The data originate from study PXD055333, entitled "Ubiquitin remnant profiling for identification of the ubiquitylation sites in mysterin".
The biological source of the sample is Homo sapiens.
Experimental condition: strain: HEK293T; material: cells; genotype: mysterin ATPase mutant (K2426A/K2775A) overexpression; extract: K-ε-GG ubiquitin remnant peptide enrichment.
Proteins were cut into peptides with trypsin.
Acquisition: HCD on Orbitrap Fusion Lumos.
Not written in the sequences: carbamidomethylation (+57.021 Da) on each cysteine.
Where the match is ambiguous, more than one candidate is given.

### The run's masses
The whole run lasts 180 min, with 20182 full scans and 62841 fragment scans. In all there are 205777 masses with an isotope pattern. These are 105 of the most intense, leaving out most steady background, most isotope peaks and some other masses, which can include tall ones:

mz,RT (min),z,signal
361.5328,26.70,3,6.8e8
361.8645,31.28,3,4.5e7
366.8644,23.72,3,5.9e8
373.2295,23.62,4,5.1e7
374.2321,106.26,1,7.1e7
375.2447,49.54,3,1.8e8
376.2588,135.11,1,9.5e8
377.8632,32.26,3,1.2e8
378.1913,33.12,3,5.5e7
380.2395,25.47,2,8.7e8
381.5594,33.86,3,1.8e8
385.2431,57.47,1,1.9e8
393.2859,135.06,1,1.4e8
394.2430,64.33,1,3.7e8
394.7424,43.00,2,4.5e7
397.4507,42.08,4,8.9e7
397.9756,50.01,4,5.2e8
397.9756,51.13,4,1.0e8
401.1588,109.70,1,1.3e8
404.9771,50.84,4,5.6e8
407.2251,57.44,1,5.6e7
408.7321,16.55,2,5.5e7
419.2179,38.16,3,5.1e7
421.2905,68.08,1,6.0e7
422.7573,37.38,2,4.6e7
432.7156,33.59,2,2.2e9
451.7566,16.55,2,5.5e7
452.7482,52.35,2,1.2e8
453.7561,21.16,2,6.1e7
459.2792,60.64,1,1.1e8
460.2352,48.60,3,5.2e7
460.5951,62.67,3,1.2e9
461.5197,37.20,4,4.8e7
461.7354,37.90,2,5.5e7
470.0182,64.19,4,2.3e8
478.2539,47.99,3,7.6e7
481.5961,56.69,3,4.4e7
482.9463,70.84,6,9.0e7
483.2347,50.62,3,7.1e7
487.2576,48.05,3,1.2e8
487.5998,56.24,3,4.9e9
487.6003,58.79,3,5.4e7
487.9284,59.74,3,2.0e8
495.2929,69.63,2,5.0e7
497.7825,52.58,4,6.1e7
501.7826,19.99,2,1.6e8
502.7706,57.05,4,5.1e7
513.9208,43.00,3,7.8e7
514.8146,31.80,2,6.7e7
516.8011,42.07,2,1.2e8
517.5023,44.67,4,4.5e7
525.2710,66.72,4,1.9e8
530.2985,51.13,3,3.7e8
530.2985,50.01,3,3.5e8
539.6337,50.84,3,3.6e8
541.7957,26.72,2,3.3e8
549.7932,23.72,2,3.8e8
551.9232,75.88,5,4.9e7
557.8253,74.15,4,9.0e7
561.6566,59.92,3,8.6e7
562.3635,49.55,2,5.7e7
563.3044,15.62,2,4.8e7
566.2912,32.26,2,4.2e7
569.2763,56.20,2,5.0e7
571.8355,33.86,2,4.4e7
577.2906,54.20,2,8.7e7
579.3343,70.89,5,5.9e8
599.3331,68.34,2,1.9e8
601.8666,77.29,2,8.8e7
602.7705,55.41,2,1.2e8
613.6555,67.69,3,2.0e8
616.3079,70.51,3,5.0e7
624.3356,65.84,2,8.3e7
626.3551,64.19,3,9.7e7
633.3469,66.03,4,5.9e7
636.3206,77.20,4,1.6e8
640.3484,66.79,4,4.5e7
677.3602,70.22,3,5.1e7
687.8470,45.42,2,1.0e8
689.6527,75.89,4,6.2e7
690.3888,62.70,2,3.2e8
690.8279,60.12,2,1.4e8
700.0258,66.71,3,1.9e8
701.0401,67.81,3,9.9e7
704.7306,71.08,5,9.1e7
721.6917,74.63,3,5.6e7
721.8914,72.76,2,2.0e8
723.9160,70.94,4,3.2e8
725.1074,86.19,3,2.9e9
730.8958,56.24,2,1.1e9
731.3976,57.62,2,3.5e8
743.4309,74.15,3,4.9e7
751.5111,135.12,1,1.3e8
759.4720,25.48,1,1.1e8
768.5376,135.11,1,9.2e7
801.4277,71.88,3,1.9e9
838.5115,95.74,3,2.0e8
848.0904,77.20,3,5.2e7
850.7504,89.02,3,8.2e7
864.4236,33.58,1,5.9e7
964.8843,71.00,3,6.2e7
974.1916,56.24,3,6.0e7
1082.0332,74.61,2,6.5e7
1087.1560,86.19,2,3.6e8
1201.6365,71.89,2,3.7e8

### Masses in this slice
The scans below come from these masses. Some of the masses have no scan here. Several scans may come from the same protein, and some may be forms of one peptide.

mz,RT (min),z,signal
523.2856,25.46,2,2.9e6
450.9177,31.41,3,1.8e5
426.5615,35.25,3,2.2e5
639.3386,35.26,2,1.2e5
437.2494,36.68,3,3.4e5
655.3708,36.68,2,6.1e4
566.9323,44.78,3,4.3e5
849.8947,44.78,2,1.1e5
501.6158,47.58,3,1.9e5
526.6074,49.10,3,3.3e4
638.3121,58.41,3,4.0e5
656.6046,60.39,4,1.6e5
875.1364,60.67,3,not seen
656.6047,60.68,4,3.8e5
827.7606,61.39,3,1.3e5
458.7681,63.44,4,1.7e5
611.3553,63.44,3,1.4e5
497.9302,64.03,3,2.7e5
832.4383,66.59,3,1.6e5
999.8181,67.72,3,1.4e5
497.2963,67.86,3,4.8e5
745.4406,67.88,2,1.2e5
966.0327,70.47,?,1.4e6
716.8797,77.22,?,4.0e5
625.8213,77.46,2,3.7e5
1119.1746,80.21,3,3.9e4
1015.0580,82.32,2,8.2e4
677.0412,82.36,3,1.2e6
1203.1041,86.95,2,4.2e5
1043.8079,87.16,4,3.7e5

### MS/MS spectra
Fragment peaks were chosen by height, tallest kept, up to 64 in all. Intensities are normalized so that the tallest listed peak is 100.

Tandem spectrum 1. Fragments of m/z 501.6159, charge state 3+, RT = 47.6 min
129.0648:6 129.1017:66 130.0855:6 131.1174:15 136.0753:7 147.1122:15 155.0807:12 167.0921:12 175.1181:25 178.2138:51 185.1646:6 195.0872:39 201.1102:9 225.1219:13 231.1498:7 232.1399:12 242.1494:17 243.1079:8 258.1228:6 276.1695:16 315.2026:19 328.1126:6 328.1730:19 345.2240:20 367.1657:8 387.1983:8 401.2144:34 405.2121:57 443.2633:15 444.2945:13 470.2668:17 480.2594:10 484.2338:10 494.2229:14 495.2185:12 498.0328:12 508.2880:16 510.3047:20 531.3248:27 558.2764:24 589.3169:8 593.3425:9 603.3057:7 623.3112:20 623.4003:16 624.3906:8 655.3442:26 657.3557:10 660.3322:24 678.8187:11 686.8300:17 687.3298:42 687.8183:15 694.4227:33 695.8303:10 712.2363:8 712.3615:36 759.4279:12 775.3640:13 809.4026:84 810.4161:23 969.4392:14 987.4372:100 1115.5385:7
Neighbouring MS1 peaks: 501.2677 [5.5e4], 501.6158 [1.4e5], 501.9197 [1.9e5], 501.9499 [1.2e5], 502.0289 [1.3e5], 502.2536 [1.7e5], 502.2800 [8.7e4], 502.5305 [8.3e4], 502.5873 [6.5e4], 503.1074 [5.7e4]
Putative IDs:
1. K[GG]GPLIAPGPDGAPAK 99%
Peak assignments:
129.1017	y1-H2O
130.0855	y1-NH3
147.1122	y1
315.2026	y3
328.1730	y7++
405.2121	y9++
443.2633	y5
495.2185	internal-PGPDGA
510.3047	b4
593.3425	y13-H2O++
655.3442	y7
694.4227	b6
712.3615	y8
809.4026	y9
Another precursor seems to contribute: IQFKPDDGTTPER, charge 3, m/z 501.92; its peaks: y1 175.1181, b2 242.1494, y3 401.2144, y5 603.3057, y6 660.3322, y9 987.4372, y10 1115.5385

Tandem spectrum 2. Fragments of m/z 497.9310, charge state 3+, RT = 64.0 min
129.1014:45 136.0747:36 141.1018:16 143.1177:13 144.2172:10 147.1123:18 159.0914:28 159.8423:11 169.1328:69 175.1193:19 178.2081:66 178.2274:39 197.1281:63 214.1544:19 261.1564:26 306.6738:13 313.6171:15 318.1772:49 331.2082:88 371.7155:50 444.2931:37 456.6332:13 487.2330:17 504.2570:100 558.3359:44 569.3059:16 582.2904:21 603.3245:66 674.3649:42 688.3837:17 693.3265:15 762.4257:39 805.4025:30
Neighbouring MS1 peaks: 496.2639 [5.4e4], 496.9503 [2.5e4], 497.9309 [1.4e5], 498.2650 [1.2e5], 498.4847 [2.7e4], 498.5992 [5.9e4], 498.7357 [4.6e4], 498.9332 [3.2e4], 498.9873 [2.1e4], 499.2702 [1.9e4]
Putative IDs:
1. PVFTK[GG]MAVWGNK 99%
Peak assignments:
129.1014	y1-H2O
147.1123	y1
159.0914	immonium W
169.1328	a2
197.1281	b2
261.1564	y2
318.1772	y3
487.2330	y4-NH3
504.2570	y4
603.3245	y5
674.3649	y6
805.4025	y7

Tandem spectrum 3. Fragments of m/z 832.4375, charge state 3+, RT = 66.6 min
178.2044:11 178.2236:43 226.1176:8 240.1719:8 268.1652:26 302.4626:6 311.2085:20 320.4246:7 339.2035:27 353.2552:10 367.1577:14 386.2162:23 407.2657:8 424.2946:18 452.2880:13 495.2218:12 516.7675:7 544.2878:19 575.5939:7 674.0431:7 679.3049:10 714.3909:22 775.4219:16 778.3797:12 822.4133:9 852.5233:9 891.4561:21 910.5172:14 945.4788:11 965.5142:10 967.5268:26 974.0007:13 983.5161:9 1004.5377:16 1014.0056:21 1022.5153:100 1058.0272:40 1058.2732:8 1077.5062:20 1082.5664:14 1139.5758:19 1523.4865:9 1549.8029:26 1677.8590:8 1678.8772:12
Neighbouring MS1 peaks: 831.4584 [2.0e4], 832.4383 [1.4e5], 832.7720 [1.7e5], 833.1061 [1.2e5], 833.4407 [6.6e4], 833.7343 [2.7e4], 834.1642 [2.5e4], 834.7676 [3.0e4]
Putative IDs:
1. GPLIAPGPDGAPAK[GG]GDGPVGLGTPGGR 99%
Peak assignments:
226.1176	internal-APG
240.1719	a3
268.1652	b3
339.2035	internal-IAPG
386.2162	y4
424.2946	a5
452.2880	b5
495.2218	internal-PGPDGA
544.2878	y6
714.3909	y8
775.4219	y16++
891.4561	b19++
910.5172	y10
945.4788	y20++
967.5268	y11
974.0007	y21++
1014.0056	y22-NH3++
1022.5153	y22++
1058.0272	y23++
1082.5664	y12
1139.5758	y13
1549.8029	y16
1677.8590	y18

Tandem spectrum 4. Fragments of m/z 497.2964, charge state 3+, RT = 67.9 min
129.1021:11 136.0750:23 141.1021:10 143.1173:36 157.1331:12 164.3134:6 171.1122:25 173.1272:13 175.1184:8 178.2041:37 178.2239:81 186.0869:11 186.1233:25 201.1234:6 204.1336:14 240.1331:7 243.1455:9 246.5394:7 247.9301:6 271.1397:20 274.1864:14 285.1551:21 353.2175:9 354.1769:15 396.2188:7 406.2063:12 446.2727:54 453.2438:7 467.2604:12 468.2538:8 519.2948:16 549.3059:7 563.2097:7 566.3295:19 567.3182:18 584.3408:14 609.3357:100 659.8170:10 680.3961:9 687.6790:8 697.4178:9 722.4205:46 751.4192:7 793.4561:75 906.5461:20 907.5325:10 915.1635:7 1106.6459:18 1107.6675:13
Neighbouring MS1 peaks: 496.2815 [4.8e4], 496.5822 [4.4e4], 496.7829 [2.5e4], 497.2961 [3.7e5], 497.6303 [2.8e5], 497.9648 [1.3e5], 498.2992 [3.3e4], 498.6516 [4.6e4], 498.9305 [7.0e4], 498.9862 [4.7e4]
Putative IDs:
1. VANVSLLALYK[GG]GK 99%
Peak assignments:
129.1021	y1-H2O
136.0750	immonium Y
143.1173	a2
171.1122	b2
173.1272	internal-SL-CO
186.0869	internal-AN
186.1233	y2-H2O
201.1234	internal-SL
204.1336	y2
285.1551	b3
406.2063	internal-YK[GG]
446.2727	y3
453.2438	b5-H2O
519.2948	internal-LYK[GG]
566.3295	b6-H2O
567.3182	b6-NH3
584.3408	b6
609.3357	y4
680.3961	b7-NH3
697.4178	b7
722.4205	y5
793.4561	y6
906.5461	y7
1106.6459	y9

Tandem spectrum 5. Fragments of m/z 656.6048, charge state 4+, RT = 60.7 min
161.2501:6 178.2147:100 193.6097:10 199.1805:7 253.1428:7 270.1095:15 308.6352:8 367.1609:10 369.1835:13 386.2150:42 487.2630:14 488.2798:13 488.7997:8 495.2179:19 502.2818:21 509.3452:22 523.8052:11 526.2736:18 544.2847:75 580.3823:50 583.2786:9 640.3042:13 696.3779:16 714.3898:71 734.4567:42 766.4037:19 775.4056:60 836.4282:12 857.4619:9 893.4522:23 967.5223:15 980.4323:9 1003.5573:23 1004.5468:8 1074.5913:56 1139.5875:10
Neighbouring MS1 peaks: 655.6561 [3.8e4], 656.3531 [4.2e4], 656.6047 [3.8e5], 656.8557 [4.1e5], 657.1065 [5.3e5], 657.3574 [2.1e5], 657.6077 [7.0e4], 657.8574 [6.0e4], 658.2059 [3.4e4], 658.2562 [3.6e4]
Compared with scan 3, this peptide measures about 128.10 Da heavier. Recurring here: that scan's y4, y6, y8, y13 and y16++. Moved by the same mass: that scan's b5 to 580.3823 (b6 here).
Putative IDs:
1. KGPLIAPGPDGAPAK[GG]GDGPVGLGTPGGR 90%
Peak assignments:
193.6097	y4++
270.1095	internal-GPD
367.1609	internal-PGPD
386.2150	y4
487.2630	y5
495.2179	internal-PGPDGA
502.2818	b11++
509.3452	b5
526.2736	y6-H2O
544.2847	y6
580.3823	b6
640.3042	internal-PAK[GG]GDG
696.3779	y8-H2O
714.3898	y8
734.4567	b8
766.4037	y16-H2O++
775.4056	y16++
1003.5573	b11
1074.5913	b12
1139.5875	y13

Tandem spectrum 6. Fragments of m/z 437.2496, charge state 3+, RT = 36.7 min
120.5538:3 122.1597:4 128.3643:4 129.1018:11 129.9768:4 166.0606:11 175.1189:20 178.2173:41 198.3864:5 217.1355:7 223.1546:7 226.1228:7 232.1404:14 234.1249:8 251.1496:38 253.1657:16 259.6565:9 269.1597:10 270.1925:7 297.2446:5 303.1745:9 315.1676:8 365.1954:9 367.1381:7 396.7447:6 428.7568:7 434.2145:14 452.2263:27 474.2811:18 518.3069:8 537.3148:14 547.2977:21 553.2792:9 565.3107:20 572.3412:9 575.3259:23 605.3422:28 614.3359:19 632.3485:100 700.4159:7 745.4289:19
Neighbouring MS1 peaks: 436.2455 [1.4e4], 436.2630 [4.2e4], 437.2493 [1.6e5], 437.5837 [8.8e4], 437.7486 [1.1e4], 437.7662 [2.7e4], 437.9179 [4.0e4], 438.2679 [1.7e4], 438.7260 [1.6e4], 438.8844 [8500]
Putative IDs:
1. LHNSLIGTK[GG]GR 99%
Peak assignments:
175.1189	y1
223.1546	a2
232.1404	y2
251.1496	b2
315.1676	internal-NSL
365.1954	b3
434.2145	b4-H2O
452.2263	b4
474.2811	y3
537.3148	a5
547.2977	b5-H2O
565.3107	b5
575.3259	y4
614.3359	y5-H2O
632.3485	y5
745.4289	y6

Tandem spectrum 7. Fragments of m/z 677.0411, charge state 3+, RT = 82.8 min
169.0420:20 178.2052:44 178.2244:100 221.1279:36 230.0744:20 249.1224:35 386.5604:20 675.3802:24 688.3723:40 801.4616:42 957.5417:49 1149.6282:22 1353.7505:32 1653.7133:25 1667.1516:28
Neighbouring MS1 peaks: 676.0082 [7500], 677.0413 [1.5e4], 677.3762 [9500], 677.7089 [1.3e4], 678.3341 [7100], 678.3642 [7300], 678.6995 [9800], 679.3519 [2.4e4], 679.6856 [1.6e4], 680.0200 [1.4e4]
Putative IDs:
1. TFVNITPAEVGVLVGK[GG]DR 90%
Peak assignments:
221.1279	a2
249.1224	b2
688.3723	y5
801.4616	y6
957.5417	y8
1353.7505	y12

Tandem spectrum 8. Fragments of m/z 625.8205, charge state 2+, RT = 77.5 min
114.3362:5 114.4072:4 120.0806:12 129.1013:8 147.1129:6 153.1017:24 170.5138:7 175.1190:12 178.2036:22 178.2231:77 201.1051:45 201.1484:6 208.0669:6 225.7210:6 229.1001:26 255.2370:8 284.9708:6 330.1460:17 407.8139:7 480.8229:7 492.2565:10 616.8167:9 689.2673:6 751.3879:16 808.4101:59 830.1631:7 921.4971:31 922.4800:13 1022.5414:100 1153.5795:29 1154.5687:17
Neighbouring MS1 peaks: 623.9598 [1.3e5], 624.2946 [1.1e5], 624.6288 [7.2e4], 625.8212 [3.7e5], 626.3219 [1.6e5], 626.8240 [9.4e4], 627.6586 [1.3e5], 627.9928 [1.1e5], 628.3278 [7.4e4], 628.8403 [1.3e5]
Putative IDs:
1. PMTLGYWNIR 99%
Peak assignments:
175.1190	y1
201.1051	a2
229.1001	b2
330.1460	b3
616.8167	precursor-H2O++
751.3879	y5
808.4101	y6
921.4971	y7
1022.5414	y8
1153.5795	y9

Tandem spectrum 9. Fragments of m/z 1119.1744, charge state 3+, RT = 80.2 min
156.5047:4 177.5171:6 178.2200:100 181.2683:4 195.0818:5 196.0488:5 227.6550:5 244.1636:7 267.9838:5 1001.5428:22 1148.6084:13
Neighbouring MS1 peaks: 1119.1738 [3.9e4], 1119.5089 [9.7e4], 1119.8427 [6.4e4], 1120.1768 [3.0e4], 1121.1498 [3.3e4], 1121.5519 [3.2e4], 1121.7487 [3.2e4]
Putative IDs:
1. DAPWTASSSEK[GG]APDMSSSEEFPSFGAQVAPK 60%
2. other 40%
Peak assignments:
244.1636	y2
1001.5428	y10
1148.6084	y11

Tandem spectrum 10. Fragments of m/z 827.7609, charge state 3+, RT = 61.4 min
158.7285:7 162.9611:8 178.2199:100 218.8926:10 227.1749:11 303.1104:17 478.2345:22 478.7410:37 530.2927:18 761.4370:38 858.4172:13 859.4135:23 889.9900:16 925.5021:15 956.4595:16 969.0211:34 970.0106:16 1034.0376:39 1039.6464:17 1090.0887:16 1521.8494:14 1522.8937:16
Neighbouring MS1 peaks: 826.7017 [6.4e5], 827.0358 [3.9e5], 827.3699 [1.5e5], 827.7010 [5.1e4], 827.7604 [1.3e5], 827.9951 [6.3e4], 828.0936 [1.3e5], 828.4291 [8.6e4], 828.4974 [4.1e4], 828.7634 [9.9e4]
Putative IDs:
1. AACLESAQEPAGAWGNK[GG]IRPIK 80%
2. AACLESAQEPAGAWGNKIRPIK[GG] 10%
Peak assignments under the best match:
303.1104	b3
761.4370	y13++
889.9900	y15++
925.5021	y16++
969.0211	y17++
1039.6464	y8
1090.0887	y19++
1521.8494	y13

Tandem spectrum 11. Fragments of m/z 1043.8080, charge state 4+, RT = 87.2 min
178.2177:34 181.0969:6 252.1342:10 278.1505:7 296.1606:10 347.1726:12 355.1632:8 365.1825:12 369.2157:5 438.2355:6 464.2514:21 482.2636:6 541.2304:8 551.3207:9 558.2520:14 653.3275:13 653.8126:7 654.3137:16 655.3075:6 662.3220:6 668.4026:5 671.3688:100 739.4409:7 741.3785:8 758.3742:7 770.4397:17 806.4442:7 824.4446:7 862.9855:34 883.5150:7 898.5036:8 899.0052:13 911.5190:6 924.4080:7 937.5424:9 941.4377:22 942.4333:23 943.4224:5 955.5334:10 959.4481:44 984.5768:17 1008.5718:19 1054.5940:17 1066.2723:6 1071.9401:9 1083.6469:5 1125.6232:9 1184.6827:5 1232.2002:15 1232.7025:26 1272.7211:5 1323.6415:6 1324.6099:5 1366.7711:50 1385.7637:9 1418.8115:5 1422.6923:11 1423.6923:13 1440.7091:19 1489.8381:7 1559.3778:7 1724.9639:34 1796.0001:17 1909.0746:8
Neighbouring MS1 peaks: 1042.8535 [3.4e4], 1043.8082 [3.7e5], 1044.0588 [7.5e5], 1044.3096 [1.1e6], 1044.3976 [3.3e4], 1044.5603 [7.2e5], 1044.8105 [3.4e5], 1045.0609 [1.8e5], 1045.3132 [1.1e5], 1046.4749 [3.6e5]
Putative IDs:
1. QETAQISSNPPTSVPTAPALSSVIAPK[GG]NSTVTLVPEQIGK 90%
Peak assignments:
278.1505	internal-PPT-H2O
296.1606	internal-PPT
355.1632	internal-PEQ
369.2157	internal-VPTA
438.2355	internal-PTAPA
482.2636	internal-PPTSV
541.2304	b5-NH3
551.3207	internal-PTAPAL
558.2520	b5
653.3275	b6-H2O
654.3137	b6-NH3
671.3688	y6
758.3742	b7
770.4397	y7
862.9855	y15++
883.5150	y8
898.5036	y16++
899.0052	y16++ isotope
911.5190	y26+++
941.4377	b9-H2O
942.4333	b9-NH3
959.4481	b9
984.5768	y9
1071.9401	y31+++
1083.6469	y10
1184.6827	y11
1232.2002	y23++
1232.7025	y23++ isotope
1323.6415	b13-H2O
1324.6099	b13-NH3
1366.7711	y26++
1385.7637	y13
1422.6923	b14-H2O
1423.6923	b14-NH3
1440.7091	b14
1724.9639	y15
1796.0001	y16
1909.0746	y17

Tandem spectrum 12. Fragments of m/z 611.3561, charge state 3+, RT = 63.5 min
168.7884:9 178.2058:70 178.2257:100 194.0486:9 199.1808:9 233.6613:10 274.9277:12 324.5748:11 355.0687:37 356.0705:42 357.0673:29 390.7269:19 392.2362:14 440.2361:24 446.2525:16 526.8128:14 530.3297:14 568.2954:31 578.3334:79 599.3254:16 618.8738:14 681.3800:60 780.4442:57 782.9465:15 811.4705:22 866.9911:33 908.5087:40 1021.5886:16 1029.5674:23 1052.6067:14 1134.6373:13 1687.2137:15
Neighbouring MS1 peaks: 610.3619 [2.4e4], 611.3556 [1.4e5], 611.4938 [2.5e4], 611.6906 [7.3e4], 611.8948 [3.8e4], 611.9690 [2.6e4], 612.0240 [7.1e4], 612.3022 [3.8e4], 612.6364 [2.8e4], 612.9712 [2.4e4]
Putative IDs:
1. VPAK[GG]STLLQVLQHQR 99%
Peak assignments:
390.7269	y6++
440.2361	y3
526.8128	b9++
568.2954	y4
578.3334	y14+++
681.3800	y5
780.4442	y6
782.9465	y12++
811.4705	b7
866.9911	y14++
908.5087	y7
1021.5886	y8
1052.6067	b9
1134.6373	b10-NH3

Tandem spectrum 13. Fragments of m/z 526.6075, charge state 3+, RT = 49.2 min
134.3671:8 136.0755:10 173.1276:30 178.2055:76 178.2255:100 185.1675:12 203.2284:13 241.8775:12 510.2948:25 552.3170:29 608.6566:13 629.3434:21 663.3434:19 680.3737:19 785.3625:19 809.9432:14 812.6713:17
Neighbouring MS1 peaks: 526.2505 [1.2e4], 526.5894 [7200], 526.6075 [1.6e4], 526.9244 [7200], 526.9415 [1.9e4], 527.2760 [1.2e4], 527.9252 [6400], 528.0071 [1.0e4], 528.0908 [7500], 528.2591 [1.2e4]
Putative IDs:
1. SLGHFENLQK[GG]YK 80%
2. SLGHFENLQKYK[GG] 10%
Peak assignments under the best match:
136.0755	immonium Y
173.1276	a2
552.3170	y3
663.3434	y4-NH3
680.3737	y4
785.3625	b7

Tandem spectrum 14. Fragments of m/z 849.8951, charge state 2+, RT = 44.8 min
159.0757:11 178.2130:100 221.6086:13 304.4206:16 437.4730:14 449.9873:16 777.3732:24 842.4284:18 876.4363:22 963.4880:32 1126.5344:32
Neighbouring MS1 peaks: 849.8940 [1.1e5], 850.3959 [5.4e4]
Putative IDs:
1. SAEN[Deamidated]GIYSVSGDEK[GG]K 90%
Peak assignments:
159.0757	b2
777.3732	y6
876.4363	y7
1126.5344	y9

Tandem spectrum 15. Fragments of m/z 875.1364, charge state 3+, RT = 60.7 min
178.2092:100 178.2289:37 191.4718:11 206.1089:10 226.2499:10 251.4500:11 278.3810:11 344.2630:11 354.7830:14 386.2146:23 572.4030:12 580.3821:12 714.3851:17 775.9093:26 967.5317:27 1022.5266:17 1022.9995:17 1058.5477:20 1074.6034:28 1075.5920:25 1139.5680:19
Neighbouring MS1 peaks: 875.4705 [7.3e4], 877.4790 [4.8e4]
The same neutral mass as scan 5, at another charge and at about the same time. Recurring here: that scan's b6, b12, y4, y8 and y13.
Putative IDs:
1. KGPLIAPGPDGAPAK[GG]GDGPVGLGTPGGR 60%
2. other 40%
Peak assignments:
386.2146	y4
580.3821	b6
714.3851	y8
967.5317	y11
1022.5266	y22++
1074.6034	b12
1139.5680	y13

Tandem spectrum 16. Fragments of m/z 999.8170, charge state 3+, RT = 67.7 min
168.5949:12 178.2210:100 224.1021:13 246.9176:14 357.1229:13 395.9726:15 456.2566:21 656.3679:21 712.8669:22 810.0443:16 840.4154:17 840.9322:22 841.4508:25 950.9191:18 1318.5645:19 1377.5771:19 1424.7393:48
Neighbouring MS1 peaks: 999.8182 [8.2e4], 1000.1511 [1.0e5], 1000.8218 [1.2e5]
Putative IDs:
1. NQK[GG]EATNTTSEPSAPSQDLLDLSPSPR 60%
2. other 40%
Peak assignments:
456.2566	y4
656.3679	y6
712.8669	y13++
840.4154	y16++
1318.5645	b11
1424.7393	y13

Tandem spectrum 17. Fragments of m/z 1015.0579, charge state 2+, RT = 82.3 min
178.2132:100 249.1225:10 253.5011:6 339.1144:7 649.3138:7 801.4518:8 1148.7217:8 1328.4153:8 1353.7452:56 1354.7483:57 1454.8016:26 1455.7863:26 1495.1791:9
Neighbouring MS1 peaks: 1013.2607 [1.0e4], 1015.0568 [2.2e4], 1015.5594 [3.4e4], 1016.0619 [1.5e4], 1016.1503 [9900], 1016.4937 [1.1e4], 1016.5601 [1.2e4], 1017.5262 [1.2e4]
The same neutral mass as scan 7, in a different charge state and at about the same time. The peaks in common include that scan's b2, y6 and y12.
Putative IDs:
1. TFVNITPAEVGVLVGK[GG]DR 60%
2. other 40%
Peak assignments:
249.1225	b2
801.4518	y6
1353.7452	y12
1354.7483	y12 isotope
1454.8016	y13

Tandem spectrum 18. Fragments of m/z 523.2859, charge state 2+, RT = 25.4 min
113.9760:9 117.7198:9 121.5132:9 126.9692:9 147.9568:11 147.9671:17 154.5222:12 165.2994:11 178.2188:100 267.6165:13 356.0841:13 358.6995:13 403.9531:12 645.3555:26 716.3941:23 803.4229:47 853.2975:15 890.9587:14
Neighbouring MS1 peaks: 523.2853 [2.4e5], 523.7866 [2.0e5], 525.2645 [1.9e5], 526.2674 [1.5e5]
Putative IDs:
1. K[GG]SAPSTGGVK 90%
Peak assignments:
358.6995	y8++
645.3555	y7
716.3941	y8
803.4229	y9

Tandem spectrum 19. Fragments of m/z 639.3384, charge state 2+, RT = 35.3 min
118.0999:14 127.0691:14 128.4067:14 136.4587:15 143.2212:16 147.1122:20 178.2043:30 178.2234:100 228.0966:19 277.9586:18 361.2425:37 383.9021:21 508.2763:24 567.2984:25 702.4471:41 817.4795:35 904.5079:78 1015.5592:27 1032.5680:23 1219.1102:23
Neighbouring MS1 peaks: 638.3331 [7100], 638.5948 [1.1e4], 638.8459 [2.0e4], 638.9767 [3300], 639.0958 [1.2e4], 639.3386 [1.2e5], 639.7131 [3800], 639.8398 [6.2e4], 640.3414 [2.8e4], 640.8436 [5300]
Putative IDs:
1. SGTQSDK[GG]VTLK 99%
Peak assignments:
147.1122	y1
228.0966	b3-H2O
361.2425	y3
508.2763	y8-NH3++
702.4471	y5
817.4795	y6
904.5079	y7
1032.5680	y8

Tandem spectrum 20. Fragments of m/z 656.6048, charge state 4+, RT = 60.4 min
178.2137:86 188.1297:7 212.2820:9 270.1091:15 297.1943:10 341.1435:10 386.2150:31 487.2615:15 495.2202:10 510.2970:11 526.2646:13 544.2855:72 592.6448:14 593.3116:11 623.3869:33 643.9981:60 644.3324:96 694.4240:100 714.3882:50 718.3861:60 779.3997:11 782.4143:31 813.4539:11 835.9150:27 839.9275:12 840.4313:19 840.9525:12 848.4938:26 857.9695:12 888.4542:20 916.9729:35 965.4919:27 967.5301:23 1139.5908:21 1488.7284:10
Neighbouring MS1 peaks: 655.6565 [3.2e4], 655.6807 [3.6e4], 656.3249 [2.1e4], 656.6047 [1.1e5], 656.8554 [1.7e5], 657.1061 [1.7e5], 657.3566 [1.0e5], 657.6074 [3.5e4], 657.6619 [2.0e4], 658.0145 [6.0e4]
Same precursor as scan 5 and at about the same time. A modification may sit on another residue here, which would move the fragments between the two sites. The peaks in common include that scan's y4, y5, y6 and y8.
Putative IDs:
1. K[GG]GPLIAPGPDGAPAKGDGPVGLGTPGGR 99%
Peak assignments:
270.1091	internal-GPD
297.1943	internal-PAK
341.1435	internal-PDGA
386.2150	y4
487.2615	y5
495.2202	internal-PGPDGA
526.2646	internal-PAKGDG
544.2855	y6
592.6448	y20+++
623.3869	b5
643.9981	y22+++
644.3324	y22+++ isotope
694.4240	b6
714.3882	y8
718.3861	y16++
782.4143	y18++
813.4539	y9
839.9275	y19++
840.4313	y19++ isotope
848.4938	b8
888.4542	y20++
916.9729	y21++
965.4919	y22++
967.5301	y11

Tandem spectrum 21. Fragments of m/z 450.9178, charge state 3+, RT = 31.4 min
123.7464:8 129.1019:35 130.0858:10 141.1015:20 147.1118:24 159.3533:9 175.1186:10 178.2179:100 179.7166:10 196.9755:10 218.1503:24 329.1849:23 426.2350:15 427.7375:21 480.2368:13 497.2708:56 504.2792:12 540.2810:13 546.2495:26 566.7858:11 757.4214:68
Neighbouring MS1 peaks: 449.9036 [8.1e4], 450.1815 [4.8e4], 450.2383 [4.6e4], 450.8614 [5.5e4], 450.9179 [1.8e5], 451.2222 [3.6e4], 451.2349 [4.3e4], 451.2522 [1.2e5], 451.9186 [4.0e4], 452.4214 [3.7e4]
Putative IDs:
1. KEAPAPPK[GG]AEAK 99%
Peak assignments:
129.1019	y1-H2O
130.0858	y1-NH3
147.1118	y1
218.1503	y2
329.1849	b3
426.2350	b4
427.7375	y7++
480.2368	b5-NH3
497.2708	b5
540.2810	internal-PK[GG]AE
757.4214	y6

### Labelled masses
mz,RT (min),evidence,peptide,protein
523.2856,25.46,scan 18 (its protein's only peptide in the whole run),K[GG]SAPSTGGVK,H3-3A (rests on one peptide)
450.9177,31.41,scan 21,KEAPAPPK[GG]AEAK,RPL23A
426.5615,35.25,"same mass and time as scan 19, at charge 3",SGTQSDK[GG]VTLK,HDLBP
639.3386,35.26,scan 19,SGTQSDK[GG]VTLK,HDLBP
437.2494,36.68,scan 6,LHNSLIGTK[GG]GR,HDLBP
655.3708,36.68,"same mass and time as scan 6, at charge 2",LHNSLIGTK[GG]GR,HDLBP
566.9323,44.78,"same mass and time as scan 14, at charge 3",SAEN[Deamidated]GIYSVSGDEK[GG]K,SLC6A8
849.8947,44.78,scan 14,SAEN[Deamidated]GIYSVSGDEK[GG]K,SLC6A8
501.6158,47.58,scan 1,K[GG]GPLIAPGPDGAPAK,SLC6A8
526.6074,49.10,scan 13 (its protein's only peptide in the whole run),SLGHFENLQK[GG]YK (site uncertain),CIZ1 (rests on one peptide)
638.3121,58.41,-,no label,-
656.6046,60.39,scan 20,K[GG]GPLIAPGPDGAPAKGDGPVGLGTPGGR,SLC6A8
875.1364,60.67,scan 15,KGPLIAPGPDGAPAK[GG]GDGPVGLGTPGGR (uncertain),"SLC6A8, if the peptide is right"
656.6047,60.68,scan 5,KGPLIAPGPDGAPAK[GG]GDGPVGLGTPGGR,SLC6A8
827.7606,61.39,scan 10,AACLESAQEPAGAWGNK[GG]IRPIK (site uncertain),HDLBP
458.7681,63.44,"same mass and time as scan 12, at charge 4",VPAK[GG]STLLQVLQHQR,TTC4
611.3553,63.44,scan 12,VPAK[GG]STLLQVLQHQR,TTC4
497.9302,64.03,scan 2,PVFTK[GG]MAVWGNK,GSTM2
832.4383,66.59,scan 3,GPLIAPGPDGAPAK[GG]GDGPVGLGTPGGR,SLC6A8
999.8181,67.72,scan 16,NQK[GG]EATNTTSEPSAPSQDLLDLSPSPR (uncertain),"TOM1L1, if the peptide is right"
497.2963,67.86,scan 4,VANVSLLALYK[GG]GK,RPS23
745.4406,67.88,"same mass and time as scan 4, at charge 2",VANVSLLALYK[GG]GK,RPS23
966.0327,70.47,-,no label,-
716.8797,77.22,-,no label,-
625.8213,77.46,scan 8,PMTLGYWNIR,GSTM2
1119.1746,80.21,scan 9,DAPWTASSSEK[GG]APDMSSSEEFPSFGAQVAPK (uncertain),"HDLBP, if the peptide is right"
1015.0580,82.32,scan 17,TFVNITPAEVGVLVGK[GG]DR (uncertain),"PFN1, if the peptide is right"
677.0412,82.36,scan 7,TFVNITPAEVGVLVGK[GG]DR,PFN1
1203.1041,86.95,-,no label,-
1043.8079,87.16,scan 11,QETAQISSNPPTSVPTAPALSSVIAPK[GG]NSTVTLVPEQIGK,TOM1L1

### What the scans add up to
- Scans 1, 3, 5, 14 and 20: 4 peptides of Sodium- and chloride-dependent creatine transporter 1 (SLC6A8, P48029). These scans cover residues 5-46 of its 635 residues. Scan 15 may belong here too.
- Scans 2 and 8: 2 peptides of Glutathione S-transferase Mu 2 (GSTM2, P28161). These scans cover residues 2-11 and 207-218 of its 218 residues.
- Scans 6, 10 and 19: 3 peptides of Vigilin (HDLBP, Q00341). These scans cover residues 51-72, 664-674 and 840-850 of its 1268 residues. Scan 9 may belong here too.